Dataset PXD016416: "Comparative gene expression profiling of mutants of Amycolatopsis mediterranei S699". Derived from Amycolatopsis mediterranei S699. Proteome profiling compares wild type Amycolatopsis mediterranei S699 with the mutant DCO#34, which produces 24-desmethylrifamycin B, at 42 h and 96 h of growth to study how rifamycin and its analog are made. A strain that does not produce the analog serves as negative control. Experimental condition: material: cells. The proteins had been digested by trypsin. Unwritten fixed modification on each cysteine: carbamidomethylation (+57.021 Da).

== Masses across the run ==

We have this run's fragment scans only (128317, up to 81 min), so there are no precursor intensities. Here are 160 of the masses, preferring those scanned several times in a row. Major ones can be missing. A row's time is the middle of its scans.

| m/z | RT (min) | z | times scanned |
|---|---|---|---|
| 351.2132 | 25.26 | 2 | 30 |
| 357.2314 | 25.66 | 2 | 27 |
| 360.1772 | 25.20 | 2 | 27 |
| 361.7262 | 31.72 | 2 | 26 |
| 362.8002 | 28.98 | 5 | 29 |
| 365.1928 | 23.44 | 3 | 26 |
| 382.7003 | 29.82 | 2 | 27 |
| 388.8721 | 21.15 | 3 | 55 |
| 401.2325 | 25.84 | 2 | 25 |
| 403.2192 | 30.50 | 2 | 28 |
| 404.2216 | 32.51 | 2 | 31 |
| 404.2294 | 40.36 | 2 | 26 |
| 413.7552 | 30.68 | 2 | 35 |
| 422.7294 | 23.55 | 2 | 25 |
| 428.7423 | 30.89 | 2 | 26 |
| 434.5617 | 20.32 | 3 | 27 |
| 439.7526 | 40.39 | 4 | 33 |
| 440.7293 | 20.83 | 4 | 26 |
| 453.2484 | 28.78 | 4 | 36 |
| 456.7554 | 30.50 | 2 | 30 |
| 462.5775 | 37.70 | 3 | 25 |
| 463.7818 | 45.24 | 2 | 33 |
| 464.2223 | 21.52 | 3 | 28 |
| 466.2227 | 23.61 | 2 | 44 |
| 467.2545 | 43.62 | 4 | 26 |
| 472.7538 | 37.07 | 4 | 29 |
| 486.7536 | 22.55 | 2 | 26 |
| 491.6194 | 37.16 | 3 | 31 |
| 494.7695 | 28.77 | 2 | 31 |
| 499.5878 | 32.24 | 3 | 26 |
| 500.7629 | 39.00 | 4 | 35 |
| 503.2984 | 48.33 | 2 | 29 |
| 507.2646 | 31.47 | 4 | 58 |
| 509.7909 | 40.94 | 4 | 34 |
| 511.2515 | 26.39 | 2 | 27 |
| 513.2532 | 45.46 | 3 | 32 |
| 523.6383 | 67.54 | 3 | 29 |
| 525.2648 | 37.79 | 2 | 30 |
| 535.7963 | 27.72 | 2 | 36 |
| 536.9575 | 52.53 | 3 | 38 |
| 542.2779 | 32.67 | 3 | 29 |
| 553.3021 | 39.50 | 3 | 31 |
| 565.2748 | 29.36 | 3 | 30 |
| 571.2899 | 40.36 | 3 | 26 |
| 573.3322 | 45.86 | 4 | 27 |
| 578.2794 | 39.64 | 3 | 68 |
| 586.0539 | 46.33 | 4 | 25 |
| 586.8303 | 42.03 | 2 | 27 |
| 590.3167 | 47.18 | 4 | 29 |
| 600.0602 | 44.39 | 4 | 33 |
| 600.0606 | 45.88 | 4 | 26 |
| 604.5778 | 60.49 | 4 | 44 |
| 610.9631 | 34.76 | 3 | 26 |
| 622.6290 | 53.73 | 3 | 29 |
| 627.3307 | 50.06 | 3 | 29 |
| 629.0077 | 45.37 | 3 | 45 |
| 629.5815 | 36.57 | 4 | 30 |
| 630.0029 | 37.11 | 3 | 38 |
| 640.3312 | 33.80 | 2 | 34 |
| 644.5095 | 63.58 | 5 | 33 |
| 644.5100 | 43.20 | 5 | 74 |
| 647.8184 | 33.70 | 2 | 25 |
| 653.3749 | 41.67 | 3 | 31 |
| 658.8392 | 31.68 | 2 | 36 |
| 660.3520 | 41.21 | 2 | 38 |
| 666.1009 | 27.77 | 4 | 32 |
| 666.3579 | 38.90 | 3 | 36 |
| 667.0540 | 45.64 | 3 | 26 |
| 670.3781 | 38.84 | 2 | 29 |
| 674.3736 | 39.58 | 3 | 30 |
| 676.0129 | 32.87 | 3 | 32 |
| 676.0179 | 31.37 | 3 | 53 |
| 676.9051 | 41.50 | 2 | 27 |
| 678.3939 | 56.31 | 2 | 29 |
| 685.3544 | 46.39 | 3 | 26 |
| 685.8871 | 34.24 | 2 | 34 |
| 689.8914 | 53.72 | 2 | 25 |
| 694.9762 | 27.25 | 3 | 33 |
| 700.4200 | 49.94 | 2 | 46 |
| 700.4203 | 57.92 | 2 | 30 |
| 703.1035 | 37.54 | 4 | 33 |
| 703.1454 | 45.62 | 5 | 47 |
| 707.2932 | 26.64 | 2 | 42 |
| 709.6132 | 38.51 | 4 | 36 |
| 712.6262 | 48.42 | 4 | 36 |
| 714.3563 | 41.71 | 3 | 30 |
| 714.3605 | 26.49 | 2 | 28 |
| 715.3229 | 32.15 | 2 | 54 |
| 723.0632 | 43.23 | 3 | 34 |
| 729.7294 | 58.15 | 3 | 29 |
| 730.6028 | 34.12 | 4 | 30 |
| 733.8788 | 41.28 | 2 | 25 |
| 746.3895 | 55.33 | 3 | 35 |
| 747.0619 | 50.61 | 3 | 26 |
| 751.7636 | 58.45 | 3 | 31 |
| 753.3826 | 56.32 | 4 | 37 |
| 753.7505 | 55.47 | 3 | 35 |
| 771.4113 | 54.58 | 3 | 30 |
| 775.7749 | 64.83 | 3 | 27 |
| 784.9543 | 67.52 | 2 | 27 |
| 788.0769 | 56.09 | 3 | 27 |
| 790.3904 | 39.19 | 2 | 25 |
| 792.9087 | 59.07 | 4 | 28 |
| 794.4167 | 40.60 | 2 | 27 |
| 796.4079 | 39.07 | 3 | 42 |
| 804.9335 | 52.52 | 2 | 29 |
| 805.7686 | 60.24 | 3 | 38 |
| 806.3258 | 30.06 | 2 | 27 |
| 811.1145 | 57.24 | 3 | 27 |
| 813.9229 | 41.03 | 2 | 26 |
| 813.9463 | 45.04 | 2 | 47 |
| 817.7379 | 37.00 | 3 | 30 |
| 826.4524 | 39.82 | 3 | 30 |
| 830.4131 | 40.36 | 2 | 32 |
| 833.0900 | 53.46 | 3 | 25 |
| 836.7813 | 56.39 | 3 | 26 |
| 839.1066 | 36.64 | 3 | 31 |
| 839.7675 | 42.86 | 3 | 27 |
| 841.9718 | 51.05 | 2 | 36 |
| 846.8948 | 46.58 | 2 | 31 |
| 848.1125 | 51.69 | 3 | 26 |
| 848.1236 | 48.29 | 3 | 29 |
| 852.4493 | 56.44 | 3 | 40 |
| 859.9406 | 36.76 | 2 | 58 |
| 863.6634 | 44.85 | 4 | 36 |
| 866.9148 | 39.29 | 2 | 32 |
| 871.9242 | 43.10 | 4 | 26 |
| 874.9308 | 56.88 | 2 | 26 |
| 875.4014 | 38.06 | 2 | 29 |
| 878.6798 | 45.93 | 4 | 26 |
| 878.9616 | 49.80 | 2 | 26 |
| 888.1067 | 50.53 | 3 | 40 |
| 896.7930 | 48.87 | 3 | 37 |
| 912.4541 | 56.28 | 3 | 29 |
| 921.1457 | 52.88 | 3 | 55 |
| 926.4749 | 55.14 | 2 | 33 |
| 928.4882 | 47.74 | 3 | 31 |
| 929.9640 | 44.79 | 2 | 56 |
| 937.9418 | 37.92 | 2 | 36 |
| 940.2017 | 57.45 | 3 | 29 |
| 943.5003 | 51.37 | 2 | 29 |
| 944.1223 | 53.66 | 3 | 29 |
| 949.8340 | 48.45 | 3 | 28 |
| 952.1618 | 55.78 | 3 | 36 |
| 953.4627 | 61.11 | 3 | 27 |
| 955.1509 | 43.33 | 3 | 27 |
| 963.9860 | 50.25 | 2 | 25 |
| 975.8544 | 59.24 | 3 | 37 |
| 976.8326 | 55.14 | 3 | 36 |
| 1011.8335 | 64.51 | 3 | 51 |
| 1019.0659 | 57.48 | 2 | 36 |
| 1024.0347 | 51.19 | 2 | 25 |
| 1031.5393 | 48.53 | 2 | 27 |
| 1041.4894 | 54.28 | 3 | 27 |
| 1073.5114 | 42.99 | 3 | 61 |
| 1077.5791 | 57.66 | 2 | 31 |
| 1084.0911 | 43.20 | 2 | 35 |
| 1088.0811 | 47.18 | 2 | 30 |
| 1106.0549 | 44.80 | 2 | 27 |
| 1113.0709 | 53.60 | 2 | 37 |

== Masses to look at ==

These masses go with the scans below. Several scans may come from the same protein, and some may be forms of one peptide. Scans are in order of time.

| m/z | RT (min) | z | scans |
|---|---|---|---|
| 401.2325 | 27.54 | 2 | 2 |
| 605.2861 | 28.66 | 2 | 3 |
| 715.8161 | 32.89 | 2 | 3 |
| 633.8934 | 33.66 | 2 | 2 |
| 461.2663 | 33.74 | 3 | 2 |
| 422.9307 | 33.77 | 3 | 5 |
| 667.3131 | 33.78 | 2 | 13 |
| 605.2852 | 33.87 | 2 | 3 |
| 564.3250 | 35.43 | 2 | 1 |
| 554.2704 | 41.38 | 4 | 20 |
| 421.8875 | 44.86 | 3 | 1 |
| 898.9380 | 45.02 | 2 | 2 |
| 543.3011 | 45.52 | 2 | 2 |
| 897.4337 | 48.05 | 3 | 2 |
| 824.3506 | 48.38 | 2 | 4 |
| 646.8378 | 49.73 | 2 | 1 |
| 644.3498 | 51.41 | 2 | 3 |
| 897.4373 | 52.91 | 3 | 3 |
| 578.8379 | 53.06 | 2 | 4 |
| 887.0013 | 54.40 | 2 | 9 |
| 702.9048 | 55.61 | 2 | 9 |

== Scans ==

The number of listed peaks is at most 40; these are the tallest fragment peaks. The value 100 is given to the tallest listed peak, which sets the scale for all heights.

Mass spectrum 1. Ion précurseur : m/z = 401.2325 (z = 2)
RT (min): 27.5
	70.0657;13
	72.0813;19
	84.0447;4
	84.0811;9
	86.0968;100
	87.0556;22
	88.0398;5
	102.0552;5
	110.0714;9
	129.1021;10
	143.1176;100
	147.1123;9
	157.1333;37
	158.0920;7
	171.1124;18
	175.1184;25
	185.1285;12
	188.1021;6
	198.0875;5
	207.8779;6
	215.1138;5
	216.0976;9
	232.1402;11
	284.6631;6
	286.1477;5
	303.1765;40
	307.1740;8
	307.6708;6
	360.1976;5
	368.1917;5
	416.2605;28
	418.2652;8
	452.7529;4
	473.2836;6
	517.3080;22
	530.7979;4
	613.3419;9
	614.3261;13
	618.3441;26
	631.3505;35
Ions assigned: 175.12 y1 | 232.14 y2 | 303.18 y3 | 416.26 y4 | 517.31 y5 | 631.35 y6 | 171.11 b2 | 158.09 y1-NH3 | 215.11 y2-NH3 | 286.15 y3-NH3 | 613.34 y6-H2O | 614.33 y6-NH3 | 307.17 y6-H2O++ | 368.19 b4-H2O | 143.12 a2 | 157.13 internal-IA-CO | 185.13 internal-IA | 188.10 internal-NT-CO | 198.09 internal-NT-H2O | 216.10 internal-NT | 86.10 imm(L/I) | 87.06 imm(N)
First choice: GLNTIAGR (confidence 0.99)
Protein: Universal stress protein (RAM_07985, A0A9R0NT19)

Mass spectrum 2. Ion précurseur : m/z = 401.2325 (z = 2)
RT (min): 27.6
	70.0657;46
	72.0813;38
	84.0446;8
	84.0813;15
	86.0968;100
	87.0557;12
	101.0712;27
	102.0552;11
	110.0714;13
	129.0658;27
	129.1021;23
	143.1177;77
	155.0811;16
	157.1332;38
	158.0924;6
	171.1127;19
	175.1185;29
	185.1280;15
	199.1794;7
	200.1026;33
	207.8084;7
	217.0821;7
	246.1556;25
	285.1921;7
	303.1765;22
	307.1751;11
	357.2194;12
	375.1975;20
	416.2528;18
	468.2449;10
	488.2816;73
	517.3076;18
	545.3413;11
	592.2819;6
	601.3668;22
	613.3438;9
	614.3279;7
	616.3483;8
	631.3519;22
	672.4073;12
The same precursor as scan 1 and at about the same time. Shared peaks include that scan's b2, y1, y3, y5 and y6.
Ions assigned: 175.12 y1 | 303.18 y3 | 517.31 y5 | 631.35 y6 | 171.11 b2 | 158.09 y1-NH3 | 613.34 y6-H2O | 614.33 y6-NH3 | 307.18 y6-H2O++ | 143.12 a2 | 86.10 imm(L/I) | 87.06 imm(N)
First choice: GLNTIAGR (confidence 0.95)
Protein: Universal stress protein (RAM_07985, A0A9R0NT19)
Probable second peptide in the scan: GAAIIEAR/2 at m/z 400.73, with 129.07 b2 | 200.10 b3 | 246.16 y2 | 375.20 y3 | 488.28 y4 | 601.37 y5

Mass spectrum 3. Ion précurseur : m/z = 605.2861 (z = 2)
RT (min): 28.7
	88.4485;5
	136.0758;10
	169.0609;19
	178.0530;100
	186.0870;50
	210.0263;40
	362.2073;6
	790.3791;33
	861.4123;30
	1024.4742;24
Ions assigned: 362.21 y4 | 790.38 y8 | 861.41 y9 | 1024.47 y10 | 186.09 b2 | 169.06 b2-NH3 | 136.08 imm(Y)
First choice: GQYAGGWQGGTK (confidence 0.90)
Protein: Glucose-6-phosphate 1-dehydrogenase (zwf, A0A9R0U899)

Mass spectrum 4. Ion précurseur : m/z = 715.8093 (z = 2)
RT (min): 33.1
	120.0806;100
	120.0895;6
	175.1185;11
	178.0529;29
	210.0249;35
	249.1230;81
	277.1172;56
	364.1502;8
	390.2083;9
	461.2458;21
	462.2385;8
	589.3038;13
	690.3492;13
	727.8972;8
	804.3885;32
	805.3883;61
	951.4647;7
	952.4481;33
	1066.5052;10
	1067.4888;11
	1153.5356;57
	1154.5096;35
Ions assigned: -
First choice: no peptide assigned
Several fragments fit a peptide of similar m/z: FESNFNTQATNR/2 at m/z 714.83, with 175.12 y1 | 277.12 b2 | 364.15 b3 | 390.21 y3 | 461.25 y4 | 589.30 y5 | 690.35 y6 | 951.46 y8

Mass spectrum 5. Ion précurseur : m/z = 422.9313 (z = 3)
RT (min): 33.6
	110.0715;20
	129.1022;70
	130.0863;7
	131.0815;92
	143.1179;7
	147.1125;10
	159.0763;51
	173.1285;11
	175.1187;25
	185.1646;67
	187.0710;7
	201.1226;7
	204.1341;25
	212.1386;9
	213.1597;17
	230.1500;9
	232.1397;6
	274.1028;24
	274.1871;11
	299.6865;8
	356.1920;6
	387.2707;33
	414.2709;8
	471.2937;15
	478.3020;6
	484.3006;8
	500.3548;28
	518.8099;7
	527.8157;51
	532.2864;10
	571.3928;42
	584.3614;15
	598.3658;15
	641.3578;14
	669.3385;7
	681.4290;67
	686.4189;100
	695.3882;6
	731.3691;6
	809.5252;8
Ions assigned: 147.11 y1 | 204.13 y2 | 414.27 y4 | 471.29 y5 | 681.43 y7 | 809.53 y8 | 484.30 y10++ | 527.82 y11++ | 584.36 y12++ | 213.16 b2 | 129.10 y1-H2O | 130.09 y1-NH3 | 518.81 y11-H2O++ | 185.16 a2 | 478.30 internal-PLGPL
First choice: VLSGTKPLGPLGK (confidence 0.99)
Protein: Glucose-6-phosphate 1-dehydrogenase (zwf, A0A9R0U899)
Probable second peptide in the scan: SADALLVR/2 at m/z 422.75, with 159.08 b2 | 175.12 y1 | 274.10 b3 | 274.19 y2 | 387.27 y3 | 500.35 y4 | 571.39 y5 | 686.42 y6

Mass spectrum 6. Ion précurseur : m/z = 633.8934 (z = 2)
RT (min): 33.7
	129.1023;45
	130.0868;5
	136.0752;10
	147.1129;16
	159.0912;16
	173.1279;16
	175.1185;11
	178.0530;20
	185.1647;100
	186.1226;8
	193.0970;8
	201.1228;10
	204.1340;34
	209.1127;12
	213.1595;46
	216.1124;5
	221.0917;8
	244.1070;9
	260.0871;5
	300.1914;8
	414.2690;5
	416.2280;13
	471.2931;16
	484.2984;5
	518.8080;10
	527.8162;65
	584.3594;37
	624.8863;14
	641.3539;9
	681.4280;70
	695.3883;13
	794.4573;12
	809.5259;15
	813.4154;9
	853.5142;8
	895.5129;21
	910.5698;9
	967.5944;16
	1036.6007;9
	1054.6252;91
Same neutral mass as scan 5, in a different charge state and at about the same time. Shared peaks include that scan's y2, y4, y5, y7, y8, y10++, y11++ and y12++.
Ions assigned: 147.11 y1 | 204.13 y2 | 414.27 y4 | 471.29 y5 | 681.43 y7 | 809.53 y8 | 910.57 y9 | 967.59 y10 | 484.30 y10++ | 1054.63 y11 | 527.82 y11++ | 584.36 y12++ | 213.16 b2 | 300.19 b3 | 853.51 b9 | 129.10 y1-H2O | 130.09 y1-NH3 | 186.12 y2-H2O | 518.81 y11-H2O++ | 185.16 a2 | 624.89 prec-H2O++ | 173.13 internal-LS-CO | 201.12 internal-LS
First choice: VLSGTKPLGPLGK (confidence 0.99)
Protein: Glucose-6-phosphate 1-dehydrogenase (zwf, A0A9R0U899)

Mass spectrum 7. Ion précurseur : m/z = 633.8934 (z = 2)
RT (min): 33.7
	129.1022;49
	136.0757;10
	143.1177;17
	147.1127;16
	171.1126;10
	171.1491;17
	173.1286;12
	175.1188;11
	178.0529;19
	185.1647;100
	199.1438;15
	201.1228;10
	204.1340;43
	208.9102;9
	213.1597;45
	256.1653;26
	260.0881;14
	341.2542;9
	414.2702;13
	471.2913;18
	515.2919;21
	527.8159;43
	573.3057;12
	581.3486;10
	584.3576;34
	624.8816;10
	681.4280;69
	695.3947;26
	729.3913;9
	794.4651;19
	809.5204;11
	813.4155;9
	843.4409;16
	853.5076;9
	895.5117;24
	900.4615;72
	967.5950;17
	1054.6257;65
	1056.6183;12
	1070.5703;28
Same precursor as scan 6 and at about the same time. Shared peaks include scan 6's y4, y5, y7, y8, y10, y11, y11++ and y12++.
Ions assigned: 147.11 y1 | 204.13 y2 | 414.27 y4 | 471.29 y5 | 681.43 y7 | 809.52 y8 | 967.60 y10 | 1054.63 y11 | 527.82 y11++ | 584.36 y12++ | 213.16 b2 | 853.51 b9 | 129.10 y1-H2O | 185.16 a2 | 624.88 prec-H2O++ | 143.12 internal-LG-CO | 171.11 internal-LG | 173.13 internal-LS-CO | 201.12 internal-LS
First choice: VLSGTKPLGPLGK (confidence 0.99)
Protein: Glucose-6-phosphate 1-dehydrogenase (zwf, A0A9R0U899)
Probable second peptide in the scan: VVGIGGGGVNAVNR/2 at m/z 634.86, with 175.12 y1 | 199.14 b2 | 256.17 b3 | 573.31 y5 | 843.44 y9 | 900.46 y10 | 1070.57 y12

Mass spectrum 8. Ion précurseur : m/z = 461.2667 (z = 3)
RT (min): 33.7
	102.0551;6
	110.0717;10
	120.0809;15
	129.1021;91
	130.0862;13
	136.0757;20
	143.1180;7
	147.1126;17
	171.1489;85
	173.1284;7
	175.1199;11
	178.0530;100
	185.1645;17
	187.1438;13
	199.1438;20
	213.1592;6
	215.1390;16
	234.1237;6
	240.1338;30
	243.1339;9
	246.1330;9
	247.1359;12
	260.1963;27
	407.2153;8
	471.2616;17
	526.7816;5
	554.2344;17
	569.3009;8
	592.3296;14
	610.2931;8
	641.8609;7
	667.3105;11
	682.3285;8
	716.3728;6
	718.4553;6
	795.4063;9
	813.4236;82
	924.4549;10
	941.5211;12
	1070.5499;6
Ions assigned: 147.11 y1 | 260.20 y2 | 569.30 y5 | 716.37 y6 | 813.42 y7 | 407.22 y7++ | 941.52 y8 | 471.26 y8++ | 1070.55 y9 | 592.33 y10++ | 641.86 y11++ | 199.14 b2 | 129.10 y1-H2O | 130.09 y1-NH3 | 795.41 y7-H2O | 526.78 y9-H2O++ | 171.15 a2 | 185.16 internal-VI-CO | 213.16 internal-VI | 215.14 internal-IE-CO | 243.13 internal-IE | 554.23 internal-PFGHD | 102.06 imm(E) | 110.07 imm(H) | 120.08 imm(F)
First choice: VVIEKPFGHDLK (confidence 0.99)
Protein: Glucose-6-phosphate 1-dehydrogenase (zwf, A0A9R0U899)

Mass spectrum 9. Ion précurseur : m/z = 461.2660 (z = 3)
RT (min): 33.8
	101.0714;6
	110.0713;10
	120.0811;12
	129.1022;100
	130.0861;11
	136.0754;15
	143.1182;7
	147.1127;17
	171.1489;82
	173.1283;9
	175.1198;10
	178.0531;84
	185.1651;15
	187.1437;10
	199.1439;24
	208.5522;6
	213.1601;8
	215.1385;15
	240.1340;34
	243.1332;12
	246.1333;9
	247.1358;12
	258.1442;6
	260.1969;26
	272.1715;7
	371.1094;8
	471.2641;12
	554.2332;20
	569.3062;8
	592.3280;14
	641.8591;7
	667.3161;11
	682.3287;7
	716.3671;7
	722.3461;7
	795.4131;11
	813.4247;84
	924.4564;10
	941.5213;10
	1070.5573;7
Same precursor as scan 8 and at about the same time. Shared peaks include that scan's y5, y6, y7, y8, y8++, y9, y10++ and y11++.
Ions assigned: 147.11 y1 | 260.20 y2 | 569.31 y5 | 716.37 y6 | 813.42 y7 | 941.52 y8 | 471.26 y8++ | 1070.56 y9 | 592.33 y10++ | 641.86 y11++ | 199.14 b2 | 129.10 y1-H2O | 130.09 y1-NH3 | 795.41 y7-H2O | 171.15 a2 | 185.17 internal-VI-CO | 213.16 internal-VI | 215.14 internal-IE-CO | 240.13 internal-EK-H2O | 243.13 internal-IE | 258.14 internal-EK | 554.23 internal-PFGHD | 667.32 internal-PFGHDL | 110.07 imm(H) | 120.08 imm(F)
First choice: VVIEKPFGHDLK (confidence 0.99)
Protein: Glucose-6-phosphate 1-dehydrogenase (zwf, A0A9R0U899)

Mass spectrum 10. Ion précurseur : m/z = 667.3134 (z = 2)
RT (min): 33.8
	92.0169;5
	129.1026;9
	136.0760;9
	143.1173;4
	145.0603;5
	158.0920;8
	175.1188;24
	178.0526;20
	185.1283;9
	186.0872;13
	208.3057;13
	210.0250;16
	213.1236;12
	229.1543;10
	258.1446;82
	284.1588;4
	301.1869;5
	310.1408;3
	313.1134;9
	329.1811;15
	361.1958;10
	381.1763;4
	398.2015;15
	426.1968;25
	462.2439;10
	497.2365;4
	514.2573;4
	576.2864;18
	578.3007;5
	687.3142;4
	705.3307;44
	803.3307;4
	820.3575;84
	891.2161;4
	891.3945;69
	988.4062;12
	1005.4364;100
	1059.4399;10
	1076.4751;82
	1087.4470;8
Ions assigned: 175.12 y1 | 361.20 y2 | 462.24 y3 | 576.29 y4 | 705.33 y5 | 820.36 y6 | 891.39 y7 | 1005.44 y8 | 1076.48 y9 | 145.06 b2 | 258.14 b3 | 329.18 b4 | 514.26 b6 | 158.09 y1-NH3 | 687.31 y5-H2O | 803.33 y6-NH3 | 988.41 y8-NH3 | 1059.44 y9-NH3 | 426.20 b5-NH3 | 497.24 b6-NH3 | 301.19 a4 | 185.13 internal-LA | 186.09 internal-AN
First choice: SGLANADENTWR (confidence 0.99)
Protein: Glucose-6-phosphate 1-dehydrogenase (zwf, A0A9R0U899)

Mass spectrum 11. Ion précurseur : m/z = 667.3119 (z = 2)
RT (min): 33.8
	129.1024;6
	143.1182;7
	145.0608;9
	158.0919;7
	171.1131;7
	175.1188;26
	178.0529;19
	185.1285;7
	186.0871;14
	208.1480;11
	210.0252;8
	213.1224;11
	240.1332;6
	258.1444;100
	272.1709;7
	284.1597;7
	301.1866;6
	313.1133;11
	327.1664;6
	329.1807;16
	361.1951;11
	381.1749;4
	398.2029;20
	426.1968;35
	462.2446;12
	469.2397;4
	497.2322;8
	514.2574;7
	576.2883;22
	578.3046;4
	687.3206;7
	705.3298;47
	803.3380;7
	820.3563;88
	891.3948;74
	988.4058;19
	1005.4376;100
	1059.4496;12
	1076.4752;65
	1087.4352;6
The same precursor as scan 10 and at about the same time. The peaks in common include scan 10's y2, y3, y4, y5, y6, y7, y8 and y9.
Ions assigned: 175.12 y1 | 361.20 y2 | 462.24 y3 | 576.29 y4 | 705.33 y5 | 820.36 y6 | 891.39 y7 | 1005.44 y8 | 1076.48 y9 | 145.06 b2 | 258.14 b3 | 329.18 b4 | 514.26 b6 | 158.09 y1-NH3 | 687.32 y5-H2O | 803.34 y6-NH3 | 988.41 y8-NH3 | 1059.45 y9-NH3 | 240.13 b3-H2O | 426.20 b5-NH3 | 497.23 b6-NH3 | 301.19 a4 | 143.12 internal-GL-CO | 171.11 internal-GL | 185.13 internal-LA | 186.09 internal-AN
First choice: SGLANADENTWR (confidence 0.99)
Protein: Glucose-6-phosphate 1-dehydrogenase (zwf, A0A9R0U899)

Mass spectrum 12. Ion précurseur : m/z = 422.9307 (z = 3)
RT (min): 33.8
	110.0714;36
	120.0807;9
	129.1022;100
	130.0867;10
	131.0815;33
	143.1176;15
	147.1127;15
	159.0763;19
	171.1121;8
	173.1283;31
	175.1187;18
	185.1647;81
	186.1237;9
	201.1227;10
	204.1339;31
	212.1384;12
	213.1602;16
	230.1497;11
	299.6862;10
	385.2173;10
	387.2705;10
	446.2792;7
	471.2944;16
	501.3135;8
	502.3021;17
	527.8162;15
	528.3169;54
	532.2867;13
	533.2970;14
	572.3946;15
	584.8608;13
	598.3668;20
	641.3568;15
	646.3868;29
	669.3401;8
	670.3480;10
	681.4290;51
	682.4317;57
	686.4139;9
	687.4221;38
Same precursor as scan 5 and at about the same time. The peaks in common include scan 5's b2, y1, y2, y5, y7 and y11++.
Ions assigned: 147.11 y1 | 204.13 y2 | 471.29 y5 | 681.43 y7 | 527.82 y11++ | 213.16 b2 | 129.10 y1-H2O | 130.09 y1-NH3 | 186.12 y2-H2O | 185.16 a2
First choice: VLSGTKPLGPLGK (confidence 0.90)
Protein: Glucose-6-phosphate 1-dehydrogenase (zwf, A0A9R0U899)

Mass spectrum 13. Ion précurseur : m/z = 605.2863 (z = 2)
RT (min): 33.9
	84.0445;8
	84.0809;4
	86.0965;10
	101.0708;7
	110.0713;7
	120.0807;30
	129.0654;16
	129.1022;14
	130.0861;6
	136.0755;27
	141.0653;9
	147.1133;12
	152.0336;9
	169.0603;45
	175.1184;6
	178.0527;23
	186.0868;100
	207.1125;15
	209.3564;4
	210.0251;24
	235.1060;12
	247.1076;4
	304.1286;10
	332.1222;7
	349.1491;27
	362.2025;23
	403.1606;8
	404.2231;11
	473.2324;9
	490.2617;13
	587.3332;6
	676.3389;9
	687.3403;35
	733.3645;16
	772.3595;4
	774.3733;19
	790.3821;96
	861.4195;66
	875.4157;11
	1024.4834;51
The same precursor as scan 3, but 5 min later. The peaks in common include that scan's b2, y4, y8, y9 and y10.
Ions assigned: 147.11 y1 | 362.20 y4 | 490.26 y5 | 676.34 y6 | 733.36 y7 | 790.38 y8 | 861.42 y9 | 1024.48 y10 | 186.09 b2 | 349.15 b3 | 129.10 y1-H2O | 130.09 y1-NH3 | 473.23 y5-NH3 | 169.06 b2-NH3 | 332.12 b3-NH3 | 403.16 b4-NH3 | 129.07 internal-AG | 207.11 internal-YA-CO | 235.11 internal-YA | 84.04 imm(Q-NH3) | 84.08 imm(K-NH3) | 101.07 imm(Q) | 136.08 imm(Y)
First choice: GQYAGGWQGGTK (confidence 0.99)
Protein: Glucose-6-phosphate 1-dehydrogenase (zwf, A0A9R0U899)
Probable second peptide in the scan: ADFTSPADGTAR/2 at m/z 604.78, with 175.12 y1 | 404.22 y4 | 687.34 y7 | 774.37 y8 | 875.42 y9

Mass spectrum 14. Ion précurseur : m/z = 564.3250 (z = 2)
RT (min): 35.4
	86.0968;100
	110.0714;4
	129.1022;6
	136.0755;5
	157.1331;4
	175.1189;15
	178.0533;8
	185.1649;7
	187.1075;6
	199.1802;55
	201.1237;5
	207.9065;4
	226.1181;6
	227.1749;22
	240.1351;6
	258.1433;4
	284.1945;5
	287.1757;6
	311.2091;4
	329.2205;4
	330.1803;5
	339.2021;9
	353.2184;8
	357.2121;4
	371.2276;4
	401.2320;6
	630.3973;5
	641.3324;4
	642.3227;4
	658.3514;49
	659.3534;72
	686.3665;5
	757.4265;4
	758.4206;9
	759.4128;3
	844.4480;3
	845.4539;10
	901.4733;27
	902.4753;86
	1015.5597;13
Ions assigned: 175.12 y1 | 658.35 y6 | 757.43 y7 | 844.45 y8 | 901.47 y9 | 227.17 b2 | 284.19 b3 | 371.23 b4 | 353.22 b4-H2O | 199.18 a2 | 187.11 internal-SV | 240.14 internal-LGS-H2O | 258.14 internal-LGS | 357.21 internal-LGSV | 86.10 imm(L/I)
First choice: ILGSVPSEVAR (confidence 0.99)
Protein: Universal stress protein (RAM_07985, A0A9R0NT19)

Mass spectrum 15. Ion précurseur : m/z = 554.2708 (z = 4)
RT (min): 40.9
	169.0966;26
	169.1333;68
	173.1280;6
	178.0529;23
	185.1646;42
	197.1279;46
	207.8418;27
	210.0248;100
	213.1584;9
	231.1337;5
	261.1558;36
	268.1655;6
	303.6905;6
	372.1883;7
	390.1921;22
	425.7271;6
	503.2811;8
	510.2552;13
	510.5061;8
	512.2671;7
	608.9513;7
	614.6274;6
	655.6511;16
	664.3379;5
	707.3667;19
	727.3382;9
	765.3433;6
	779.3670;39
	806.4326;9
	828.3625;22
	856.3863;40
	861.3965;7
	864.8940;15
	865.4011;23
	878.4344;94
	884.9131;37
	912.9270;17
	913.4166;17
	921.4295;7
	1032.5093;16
Ions assigned: -
First choice: no peptide assigned

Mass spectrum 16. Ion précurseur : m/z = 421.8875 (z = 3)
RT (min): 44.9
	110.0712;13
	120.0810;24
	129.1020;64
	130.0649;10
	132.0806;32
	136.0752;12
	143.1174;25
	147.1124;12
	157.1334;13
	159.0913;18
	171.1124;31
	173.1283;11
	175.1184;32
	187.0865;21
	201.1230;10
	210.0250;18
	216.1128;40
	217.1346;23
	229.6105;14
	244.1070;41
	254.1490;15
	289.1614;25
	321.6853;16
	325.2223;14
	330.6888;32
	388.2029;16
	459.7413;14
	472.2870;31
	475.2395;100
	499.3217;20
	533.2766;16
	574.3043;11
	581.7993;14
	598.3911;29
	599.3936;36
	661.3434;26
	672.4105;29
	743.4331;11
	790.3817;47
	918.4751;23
Ions assigned: 175.12 y1 | 289.16 y2 | 475.24 y3 | 574.30 y4 | 661.34 y5 | 790.38 y6 | 918.48 y7 | 459.74 y7++ | 533.28 y8++ | 581.80 y9++ | 388.20 y9+++ | 229.61 y3-NH3++ | 171.11 a2 | 120.08 imm(F) | 159.09 imm(W)
First choice: TPFKESVWNR (confidence 0.99)
Protein: Glucose-6-phosphate 1-dehydrogenase (zwf, A0A9R0U899)

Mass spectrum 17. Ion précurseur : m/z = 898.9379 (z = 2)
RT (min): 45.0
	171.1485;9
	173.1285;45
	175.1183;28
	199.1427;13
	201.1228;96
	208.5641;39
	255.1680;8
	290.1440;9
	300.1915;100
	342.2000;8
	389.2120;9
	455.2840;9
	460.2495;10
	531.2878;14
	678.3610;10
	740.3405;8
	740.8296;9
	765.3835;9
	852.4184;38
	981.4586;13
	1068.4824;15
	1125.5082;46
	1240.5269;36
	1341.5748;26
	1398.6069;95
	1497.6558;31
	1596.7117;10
Ions assigned: 175.12 y1 | 290.14 y2 | 389.21 y3 | 460.25 y4 | 531.29 y5 | 678.36 y6 | 765.38 y7 | 852.42 y8 | 981.46 y9 | 1068.48 y10 | 1125.51 y11 | 1240.53 y12 | 1341.57 y13 | 1398.61 y14 | 1497.66 y15 | 201.12 b2 | 300.19 b3 | 740.34 y15-H2O++ | 740.83 y15-NH3++ | 173.13 a2 | 171.15 internal-VV-CO | 199.14 internal-VV
First choice: TVVVGTDGSESSFAAVDR (confidence 0.99)
Protein: Universal stress protein (RAM_07985, A0A9R0NT19)

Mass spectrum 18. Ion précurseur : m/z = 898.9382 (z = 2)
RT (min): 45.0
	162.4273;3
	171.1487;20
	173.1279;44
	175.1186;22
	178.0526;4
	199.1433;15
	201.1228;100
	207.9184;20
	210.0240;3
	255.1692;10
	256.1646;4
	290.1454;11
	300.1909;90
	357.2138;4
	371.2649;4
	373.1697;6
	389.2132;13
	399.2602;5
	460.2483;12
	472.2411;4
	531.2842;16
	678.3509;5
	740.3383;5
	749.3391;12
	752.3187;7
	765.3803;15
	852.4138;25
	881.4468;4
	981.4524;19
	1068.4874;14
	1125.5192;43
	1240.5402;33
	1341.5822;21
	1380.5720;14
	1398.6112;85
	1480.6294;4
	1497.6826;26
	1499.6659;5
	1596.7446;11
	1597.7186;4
Same precursor as scan 17 and at about the same time. Recurring here: that scan's y8, y9, y10, y11, y12, y13, y14 and y15.
Ions assigned: 175.12 y1 | 290.15 y2 | 389.21 y3 | 460.25 y4 | 531.28 y5 | 678.35 y6 | 765.38 y7 | 852.41 y8 | 981.45 y9 | 1068.49 y10 | 1125.52 y11 | 1240.54 y12 | 1341.58 y13 | 1398.61 y14 | 1497.68 y15 | 749.34 y15++ | 1596.74 y16 | 201.12 b2 | 300.19 b3 | 399.26 b4 | 1480.63 y15-NH3 | 740.34 y15-H2O++ | 173.13 a2 | 371.26 a4 | 171.15 internal-VV-CO | 199.14 internal-VV | 256.16 internal-VVG | 357.21 internal-VVGT | 373.17 internal-VGTD
First choice: TVVVGTDGSESSFAAVDR (confidence 0.99)
Protein: Universal stress protein (RAM_07985, A0A9R0NT19)

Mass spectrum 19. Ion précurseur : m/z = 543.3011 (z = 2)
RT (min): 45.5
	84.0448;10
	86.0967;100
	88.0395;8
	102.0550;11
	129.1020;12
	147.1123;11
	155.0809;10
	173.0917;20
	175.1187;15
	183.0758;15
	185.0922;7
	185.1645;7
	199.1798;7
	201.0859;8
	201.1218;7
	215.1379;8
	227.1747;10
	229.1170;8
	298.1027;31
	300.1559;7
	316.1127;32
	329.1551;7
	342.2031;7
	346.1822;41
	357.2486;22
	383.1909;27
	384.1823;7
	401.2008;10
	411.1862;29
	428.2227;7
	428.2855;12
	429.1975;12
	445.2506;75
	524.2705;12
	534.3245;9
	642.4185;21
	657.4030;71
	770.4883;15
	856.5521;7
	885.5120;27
Ions assigned: 175.12 y1 | 346.18 y3 | 445.25 y4 | 657.40 y6 | 770.49 y7 | 885.51 y8 | 201.09 b2 | 316.11 b3 | 429.20 b4 | 329.16 y3-NH3 | 428.22 y4-NH3 | 183.08 b2-H2O | 298.10 b3-H2O | 411.19 b4-H2O | 524.27 b5-H2O | 102.06 a1 | 173.09 a2 | 401.20 a4 | 199.18 internal-LL-CO | 201.12 internal-DL-CO | 227.17 internal-LL | 229.12 internal-DL | 300.16 internal-ADL | 342.20 internal-DLL | 84.04 imm(E-H2O) | 86.10 imm(L/I) | 88.04 imm(D)
First choice: EADLLVVGNR (confidence 0.99)
Protein: Universal stress protein (RAM_07985, A0A9R0NT19)

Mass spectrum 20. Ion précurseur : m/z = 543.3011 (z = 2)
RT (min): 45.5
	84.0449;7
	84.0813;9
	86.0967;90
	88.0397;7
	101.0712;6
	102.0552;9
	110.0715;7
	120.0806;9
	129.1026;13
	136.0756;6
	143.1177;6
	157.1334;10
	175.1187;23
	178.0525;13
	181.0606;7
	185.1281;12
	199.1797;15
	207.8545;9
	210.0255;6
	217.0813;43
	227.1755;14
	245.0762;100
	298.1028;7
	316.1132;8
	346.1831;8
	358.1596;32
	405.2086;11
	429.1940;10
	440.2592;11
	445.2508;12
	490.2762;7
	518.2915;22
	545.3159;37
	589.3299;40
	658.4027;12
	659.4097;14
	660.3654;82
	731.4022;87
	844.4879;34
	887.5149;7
Same precursor as scan 19 and at about the same time. Shared peaks include scan 19's b3, b4, y1, y3 and y4.
Ions assigned: 175.12 y1 | 346.18 y3 | 445.25 y4 | 316.11 b3 | 429.19 b4 | 298.10 b3-H2O | 102.06 a1 | 84.04 imm(E-H2O) | 86.10 imm(L/I) | 88.04 imm(D)
First choice: EADLLVVGNR (confidence 0.98)
Protein: Universal stress protein (RAM_07985, A0A9R0NT19)

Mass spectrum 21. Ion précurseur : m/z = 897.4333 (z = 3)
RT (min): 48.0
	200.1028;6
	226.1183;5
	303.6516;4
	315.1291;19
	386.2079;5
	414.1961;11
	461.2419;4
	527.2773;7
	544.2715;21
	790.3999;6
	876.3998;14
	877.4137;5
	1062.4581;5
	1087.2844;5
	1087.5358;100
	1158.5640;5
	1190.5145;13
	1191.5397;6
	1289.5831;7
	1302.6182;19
Ions assigned: 461.24 y4 | 790.40 y7 | 1087.54 y10 | 544.27 y10++ | 1158.56 y11 | 1302.62 y13 | 200.10 b2 | 315.13 b3 | 414.20 b4 | 527.28 b5 | 1062.46 b10 | 1190.51 b11 | 1289.58 b12
First choice: AQDVLGDEAYQVVGSAPAEDTLQSAR (confidence 0.90)
Protein: Universal stress protein (RAM_07985, A0A9R0NT19)

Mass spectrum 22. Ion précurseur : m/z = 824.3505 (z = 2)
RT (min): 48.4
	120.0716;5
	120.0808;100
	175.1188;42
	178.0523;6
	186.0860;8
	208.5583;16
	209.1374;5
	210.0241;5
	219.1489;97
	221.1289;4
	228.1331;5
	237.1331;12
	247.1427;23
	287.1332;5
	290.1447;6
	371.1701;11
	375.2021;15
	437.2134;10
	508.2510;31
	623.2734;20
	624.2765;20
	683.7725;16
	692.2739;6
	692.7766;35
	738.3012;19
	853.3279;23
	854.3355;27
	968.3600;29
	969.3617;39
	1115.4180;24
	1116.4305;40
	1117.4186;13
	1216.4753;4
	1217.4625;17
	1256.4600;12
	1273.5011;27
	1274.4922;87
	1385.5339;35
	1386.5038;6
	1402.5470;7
Ions assigned: 175.12 y1 | 290.14 y2 | 437.21 y3 | 508.25 y4 | 623.27 y5 | 738.30 y6 | 853.33 y7 | 968.36 y8 | 1115.42 y9 | 1216.48 y10 | 1273.50 y11 | 247.14 b2 | 375.20 b3 | 1256.46 y11-NH3 | 692.27 y12-H2O++ | 692.78 y12-NH3++ | 219.15 a2 | 186.09 internal-QG | 228.13 internal-VQ | 287.13 internal-QGT | 120.08 imm(F)
First choice: FVQGTFDDDDAFDR (confidence 0.99)
Protein: Glucose-6-phosphate 1-dehydrogenase (zwf, A0A9R0U899)

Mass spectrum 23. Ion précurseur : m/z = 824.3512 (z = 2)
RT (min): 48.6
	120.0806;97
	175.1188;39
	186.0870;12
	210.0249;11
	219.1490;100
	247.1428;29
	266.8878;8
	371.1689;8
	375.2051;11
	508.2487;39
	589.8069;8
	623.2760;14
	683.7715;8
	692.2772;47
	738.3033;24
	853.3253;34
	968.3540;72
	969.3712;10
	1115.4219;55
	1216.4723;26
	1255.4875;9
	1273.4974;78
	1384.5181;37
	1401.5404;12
The same precursor as scan 22 and at about the same time. The peaks in common include that scan's y4, y5, y6, y7, y8, y9, y10 and y11.
Ions assigned: 175.12 y1 | 508.25 y4 | 623.28 y5 | 738.30 y6 | 853.33 y7 | 968.35 y8 | 1115.42 y9 | 1216.47 y10 | 1273.50 y11 | 1401.54 y12 | 247.14 b2 | 375.21 b3 | 1255.49 y11-H2O | 1384.52 y12-NH3 | 692.28 y12-H2O++ | 219.15 a2 | 186.09 internal-QG | 120.08 imm(F)
First choice: FVQGTFDDDDAFDR (confidence 0.99)
Protein: Glucose-6-phosphate 1-dehydrogenase (zwf, A0A9R0U899)

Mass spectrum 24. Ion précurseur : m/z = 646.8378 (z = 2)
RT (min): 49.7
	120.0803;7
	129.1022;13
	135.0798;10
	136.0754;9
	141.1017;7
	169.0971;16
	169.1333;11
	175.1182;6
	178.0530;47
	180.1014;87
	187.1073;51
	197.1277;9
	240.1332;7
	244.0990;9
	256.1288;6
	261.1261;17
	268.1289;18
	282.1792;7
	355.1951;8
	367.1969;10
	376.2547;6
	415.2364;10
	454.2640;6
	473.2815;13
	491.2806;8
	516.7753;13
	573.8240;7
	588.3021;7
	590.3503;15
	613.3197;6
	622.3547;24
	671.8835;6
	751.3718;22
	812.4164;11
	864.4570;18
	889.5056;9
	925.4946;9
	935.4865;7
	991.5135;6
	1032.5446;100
Ions assigned: 175.12 y1 | 473.28 y4 | 588.30 y5 | 751.37 y6 | 864.46 y7 | 935.49 y8 | 1032.54 y9 | 516.78 y9++ | 261.13 b2 | 197.13 b2-CH4SO | 282.18 internal-PAI | 136.08 imm(Y)
First choice: LM(ox)PAIYDLANR (confidence 0.99)
Protein: Glucose-6-phosphate 1-dehydrogenase (zwf, A0A9R0U899)

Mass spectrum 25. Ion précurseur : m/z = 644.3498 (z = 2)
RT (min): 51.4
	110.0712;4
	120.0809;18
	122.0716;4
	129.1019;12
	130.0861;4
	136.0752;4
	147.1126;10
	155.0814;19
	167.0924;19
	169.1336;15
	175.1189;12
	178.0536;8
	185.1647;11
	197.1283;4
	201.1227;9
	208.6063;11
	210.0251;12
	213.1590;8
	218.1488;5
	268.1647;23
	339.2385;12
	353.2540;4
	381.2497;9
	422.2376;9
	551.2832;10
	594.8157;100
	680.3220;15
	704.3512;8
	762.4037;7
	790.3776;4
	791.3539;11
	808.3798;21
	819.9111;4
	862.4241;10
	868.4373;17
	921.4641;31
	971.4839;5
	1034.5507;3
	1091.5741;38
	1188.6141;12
Ions assigned: 147.11 y1 | 218.15 y2 | 422.24 y4 | 551.28 y5 | 680.32 y6 | 808.38 y7 | 921.46 y8 | 1034.55 y9 | 1091.57 y10 | 1188.61 y11 | 594.82 y11++ | 197.13 b2 | 129.10 y1-H2O | 130.09 y1-NH3 | 201.12 y2-NH3 | 790.38 y7-H2O | 791.35 y7-NH3 | 169.13 a2 | 155.08 internal-PG | 268.16 internal-PGL | 381.25 internal-PGLL | 120.08 imm(F)
First choice: VPGLLQEEGFAK (confidence 0.99)
Protein: Glucose-6-phosphate 1-dehydrogenase (zwf, A0A9R0U899)

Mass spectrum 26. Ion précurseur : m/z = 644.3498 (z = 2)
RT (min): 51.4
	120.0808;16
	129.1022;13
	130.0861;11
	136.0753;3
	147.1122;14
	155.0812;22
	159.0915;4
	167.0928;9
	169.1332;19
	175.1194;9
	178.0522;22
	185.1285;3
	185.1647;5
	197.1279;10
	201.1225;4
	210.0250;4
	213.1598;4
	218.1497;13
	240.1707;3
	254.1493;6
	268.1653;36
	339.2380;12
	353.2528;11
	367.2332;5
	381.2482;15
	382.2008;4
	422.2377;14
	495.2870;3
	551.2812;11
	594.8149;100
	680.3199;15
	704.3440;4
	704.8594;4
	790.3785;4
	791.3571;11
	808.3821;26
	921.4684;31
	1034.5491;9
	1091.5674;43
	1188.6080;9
The same precursor as scan 25 and at about the same time. The peaks in common include that scan's y4, y5, y6, y7, y8, y9, y10 and y11++.
Ions assigned: 147.11 y1 | 218.15 y2 | 422.24 y4 | 551.28 y5 | 680.32 y6 | 808.38 y7 | 921.47 y8 | 1034.55 y9 | 1091.57 y10 | 594.81 y11++ | 197.13 b2 | 254.15 b3 | 367.23 b4 | 129.10 y1-H2O | 130.09 y1-NH3 | 201.12 y2-NH3 | 790.38 y7-H2O | 791.36 y7-NH3 | 169.13 a2 | 339.24 a4 | 155.08 internal-PG | 268.17 internal-PGL | 381.25 internal-PGLL | 120.08 imm(F)
First choice: VPGLLQEEGFAK (confidence 0.99)
Protein: Glucose-6-phosphate 1-dehydrogenase (zwf, A0A9R0U899)

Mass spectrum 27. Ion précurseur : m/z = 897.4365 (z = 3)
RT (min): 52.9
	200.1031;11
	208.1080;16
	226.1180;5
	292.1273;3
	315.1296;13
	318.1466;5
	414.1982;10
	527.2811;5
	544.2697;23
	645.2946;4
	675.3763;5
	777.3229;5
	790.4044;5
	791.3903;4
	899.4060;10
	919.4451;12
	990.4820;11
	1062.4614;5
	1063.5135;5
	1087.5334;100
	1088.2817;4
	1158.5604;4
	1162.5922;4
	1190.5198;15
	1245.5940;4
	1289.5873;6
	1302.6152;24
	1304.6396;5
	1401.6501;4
Same precursor as scan 21, but 5 min later. Shared peaks include scan 21's b10, b11, b12, y7, y10, y10++, y11 and y13.
Ions assigned: 675.38 y6 | 790.40 y7 | 919.45 y8 | 990.48 y9 | 1087.53 y10 | 544.27 y10++ | 1158.56 y11 | 1245.59 y12 | 1302.62 y13 | 200.10 b2 | 315.13 b3 | 414.20 b4 | 527.28 b5 | 899.41 b9 | 1062.46 b10 | 1190.52 b11 | 1289.59 b12 | 292.13 internal-YQ
First choice: AQDVLGDEAYQVVGSAPAEDTLQSAR (confidence 0.99)
Protein: Universal stress protein (RAM_07985, A0A9R0NT19)

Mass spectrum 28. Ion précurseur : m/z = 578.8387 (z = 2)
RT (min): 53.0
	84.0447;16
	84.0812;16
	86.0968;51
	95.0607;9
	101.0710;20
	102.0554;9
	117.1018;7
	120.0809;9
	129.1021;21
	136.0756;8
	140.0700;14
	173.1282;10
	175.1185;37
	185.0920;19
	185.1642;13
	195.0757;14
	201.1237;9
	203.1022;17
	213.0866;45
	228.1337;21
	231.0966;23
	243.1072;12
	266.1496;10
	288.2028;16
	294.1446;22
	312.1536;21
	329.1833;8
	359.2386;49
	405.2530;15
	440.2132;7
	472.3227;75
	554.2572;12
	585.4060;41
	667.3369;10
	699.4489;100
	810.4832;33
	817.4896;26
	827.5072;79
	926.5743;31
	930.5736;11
Ions assigned: 175.12 y1 | 288.20 y2 | 359.24 y3 | 472.32 y4 | 585.41 y5 | 699.45 y6 | 827.51 y7 | 926.57 y8 | 231.10 b2 | 810.48 y7-NH3 | 213.09 b2-H2O | 312.15 b3-H2O | 440.21 b4-H2O | 554.26 b5-H2O | 667.34 b6-H2O | 102.06 a1 | 203.10 a2 | 173.13 internal-TV-CO | 201.12 internal-TV | 228.13 internal-VQ | 243.11 internal-QN | 329.18 internal-TVQ | 84.04 imm(E-H2O) | 86.10 imm(L/I) | 101.07 imm(Q)
First choice: ETVQNILALR (confidence 0.99)
Protein: Glucose-6-phosphate 1-dehydrogenase (zwf, A0A9R0U899)

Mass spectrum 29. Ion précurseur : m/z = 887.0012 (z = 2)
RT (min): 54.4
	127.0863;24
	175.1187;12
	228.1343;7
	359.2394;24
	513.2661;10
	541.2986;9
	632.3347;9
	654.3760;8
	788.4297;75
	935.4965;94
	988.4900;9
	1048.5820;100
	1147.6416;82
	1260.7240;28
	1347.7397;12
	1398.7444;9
Ions assigned: 175.12 y1 | 359.24 y3 | 632.33 y6 | 788.43 y8 | 935.50 y9 | 1048.58 y10 | 1147.64 y11 | 1260.72 y12 | 1347.74 y13 | 513.27 b6
First choice: IAGPSSLVIFGVTGDLAR (confidence 0.99)
Protein: Glucose-6-phosphate 1-dehydrogenase (zwf, A0A9R0U899)

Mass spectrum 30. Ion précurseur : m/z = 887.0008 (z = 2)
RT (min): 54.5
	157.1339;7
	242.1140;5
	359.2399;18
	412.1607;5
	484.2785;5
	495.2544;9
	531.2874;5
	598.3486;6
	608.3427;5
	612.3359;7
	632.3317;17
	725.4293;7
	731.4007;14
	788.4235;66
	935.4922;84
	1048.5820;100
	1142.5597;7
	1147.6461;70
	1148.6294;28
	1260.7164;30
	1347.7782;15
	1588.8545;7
Same precursor as scan 29 and at about the same time. The peaks in common include that scan's y3, y6, y8, y9, y10, y11 and y12.
Ions assigned: 359.24 y3 | 531.29 y5 | 632.33 y6 | 731.40 y7 | 788.42 y8 | 935.49 y9 | 1048.58 y10 | 1147.65 y11 | 1260.72 y12 | 1347.78 y13 | 1588.85 y16 | 725.43 b8 | 495.25 b6-H2O | 608.34 b7-H2O | 157.13 a2 | 242.11 internal-GPS | 484.28 internal-PSSLV
First choice: IAGPSSLVIFGVTGDLAR (confidence 0.99)
Protein: Glucose-6-phosphate 1-dehydrogenase (zwf, A0A9R0U899)

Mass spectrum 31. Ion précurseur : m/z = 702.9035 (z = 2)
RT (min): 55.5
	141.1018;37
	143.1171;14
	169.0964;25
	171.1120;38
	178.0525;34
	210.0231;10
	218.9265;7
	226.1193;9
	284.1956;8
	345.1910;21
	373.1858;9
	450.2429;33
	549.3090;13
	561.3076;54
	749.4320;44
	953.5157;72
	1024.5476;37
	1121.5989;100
Ions assigned: 450.24 y4 | 549.31 y5 | 749.43 y7 | 953.52 y9 | 1024.55 y10 | 1121.60 y11 | 561.31 y11++ | 171.11 b2 | 284.20 b3 | 143.12 a2 | 141.10 internal-PA-CO | 169.10 internal-PA | 226.12 internal-PAG | 373.19 internal-PAGF
First choice: GLLPAGFSLVGFAR (confidence 0.99)
Protein: Glucose-6-phosphate 1-dehydrogenase (zwf, A0A9R0U899)

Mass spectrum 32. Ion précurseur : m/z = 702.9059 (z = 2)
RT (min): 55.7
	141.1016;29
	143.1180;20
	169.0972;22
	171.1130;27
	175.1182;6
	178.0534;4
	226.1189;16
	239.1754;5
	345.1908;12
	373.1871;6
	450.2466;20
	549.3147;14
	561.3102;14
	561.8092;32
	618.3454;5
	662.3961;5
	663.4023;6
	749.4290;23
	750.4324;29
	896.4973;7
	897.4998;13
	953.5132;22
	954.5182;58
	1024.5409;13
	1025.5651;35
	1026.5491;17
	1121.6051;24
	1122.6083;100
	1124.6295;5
Same precursor as scan 31 and at about the same time. Shared peaks include scan 31's b2, y4, y5, y7, y9, y10, y11 and y11++.
Ions assigned: 175.12 y1 | 450.25 y4 | 549.31 y5 | 662.40 y6 | 749.43 y7 | 896.50 y8 | 953.51 y9 | 1024.54 y10 | 1121.61 y11 | 561.31 y11++ | 171.11 b2 | 143.12 a2 | 226.12 internal-PAG | 373.19 internal-PAGF
First choice: GLLPAGFSLVGFAR (confidence 0.99)
Protein: Glucose-6-phosphate 1-dehydrogenase (zwf, A0A9R0U899)

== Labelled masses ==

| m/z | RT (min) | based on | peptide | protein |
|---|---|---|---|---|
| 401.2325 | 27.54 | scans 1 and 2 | GLNTIAGR | Universal stress protein (A0A9R0NT19) |
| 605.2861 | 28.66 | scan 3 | GQYAGGWQGGTK | zwf |
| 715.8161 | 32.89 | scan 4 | no label | - |
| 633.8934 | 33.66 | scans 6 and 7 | VLSGTKPLGPLGK | zwf |
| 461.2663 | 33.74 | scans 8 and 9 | VVIEKPFGHDLK | zwf |
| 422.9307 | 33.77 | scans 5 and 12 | VLSGTKPLGPLGK | zwf |
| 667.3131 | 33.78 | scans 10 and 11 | SGLANADENTWR | zwf |
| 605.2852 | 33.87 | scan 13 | GQYAGGWQGGTK | zwf |
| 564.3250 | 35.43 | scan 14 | ILGSVPSEVAR | Universal stress protein (A0A9R0NT19) |
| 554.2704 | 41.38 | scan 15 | no label | - |
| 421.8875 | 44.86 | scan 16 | TPFKESVWNR | zwf |
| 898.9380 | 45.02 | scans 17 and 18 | TVVVGTDGSESSFAAVDR | Universal stress protein (A0A9R0NT19) |
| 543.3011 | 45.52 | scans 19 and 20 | EADLLVVGNR | Universal stress protein (A0A9R0NT19) |
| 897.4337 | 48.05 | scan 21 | AQDVLGDEAYQVVGSAPAEDTLQSAR | Universal stress protein (A0A9R0NT19) |
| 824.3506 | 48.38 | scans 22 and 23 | FVQGTFDDDDAFDR | zwf |
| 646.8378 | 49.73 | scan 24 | LM(ox)PAIYDLANR | zwf |
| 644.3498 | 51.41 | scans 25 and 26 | VPGLLQEEGFAK | zwf |
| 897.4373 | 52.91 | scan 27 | AQDVLGDEAYQVVGSAPAEDTLQSAR | Universal stress protein (A0A9R0NT19) |
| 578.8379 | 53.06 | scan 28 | ETVQNILALR | zwf |
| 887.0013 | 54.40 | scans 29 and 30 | IAGPSSLVIFGVTGDLAR | zwf |
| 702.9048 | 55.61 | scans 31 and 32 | GLLPAGFSLVGFAR | zwf |

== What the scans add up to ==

- Scans 1, 2, 14, 17, 18, 19, 20, 21 and 27: 5 peptides of Universal stress protein (RAM_07985, A0A9R0NT19). These scans cover residues 27-44, 73-98 and 130-158 of its 170 residues.
- Scans 3, 5, 6, 7, 8, 9, 10, 11, 12, 13, 16, 22, 23, 24, 25, 26, 28, 29, 30, 31 and 32: 11 peptides of Glucose-6-phosphate 1-dehydrogenase (zwf, A0A9R0U899). These scans cover residues 18-35, 38-62, 84-93, 100-113, 152-163, 165-176, 204-213, 289-301 and 306-329 of its 507 residues.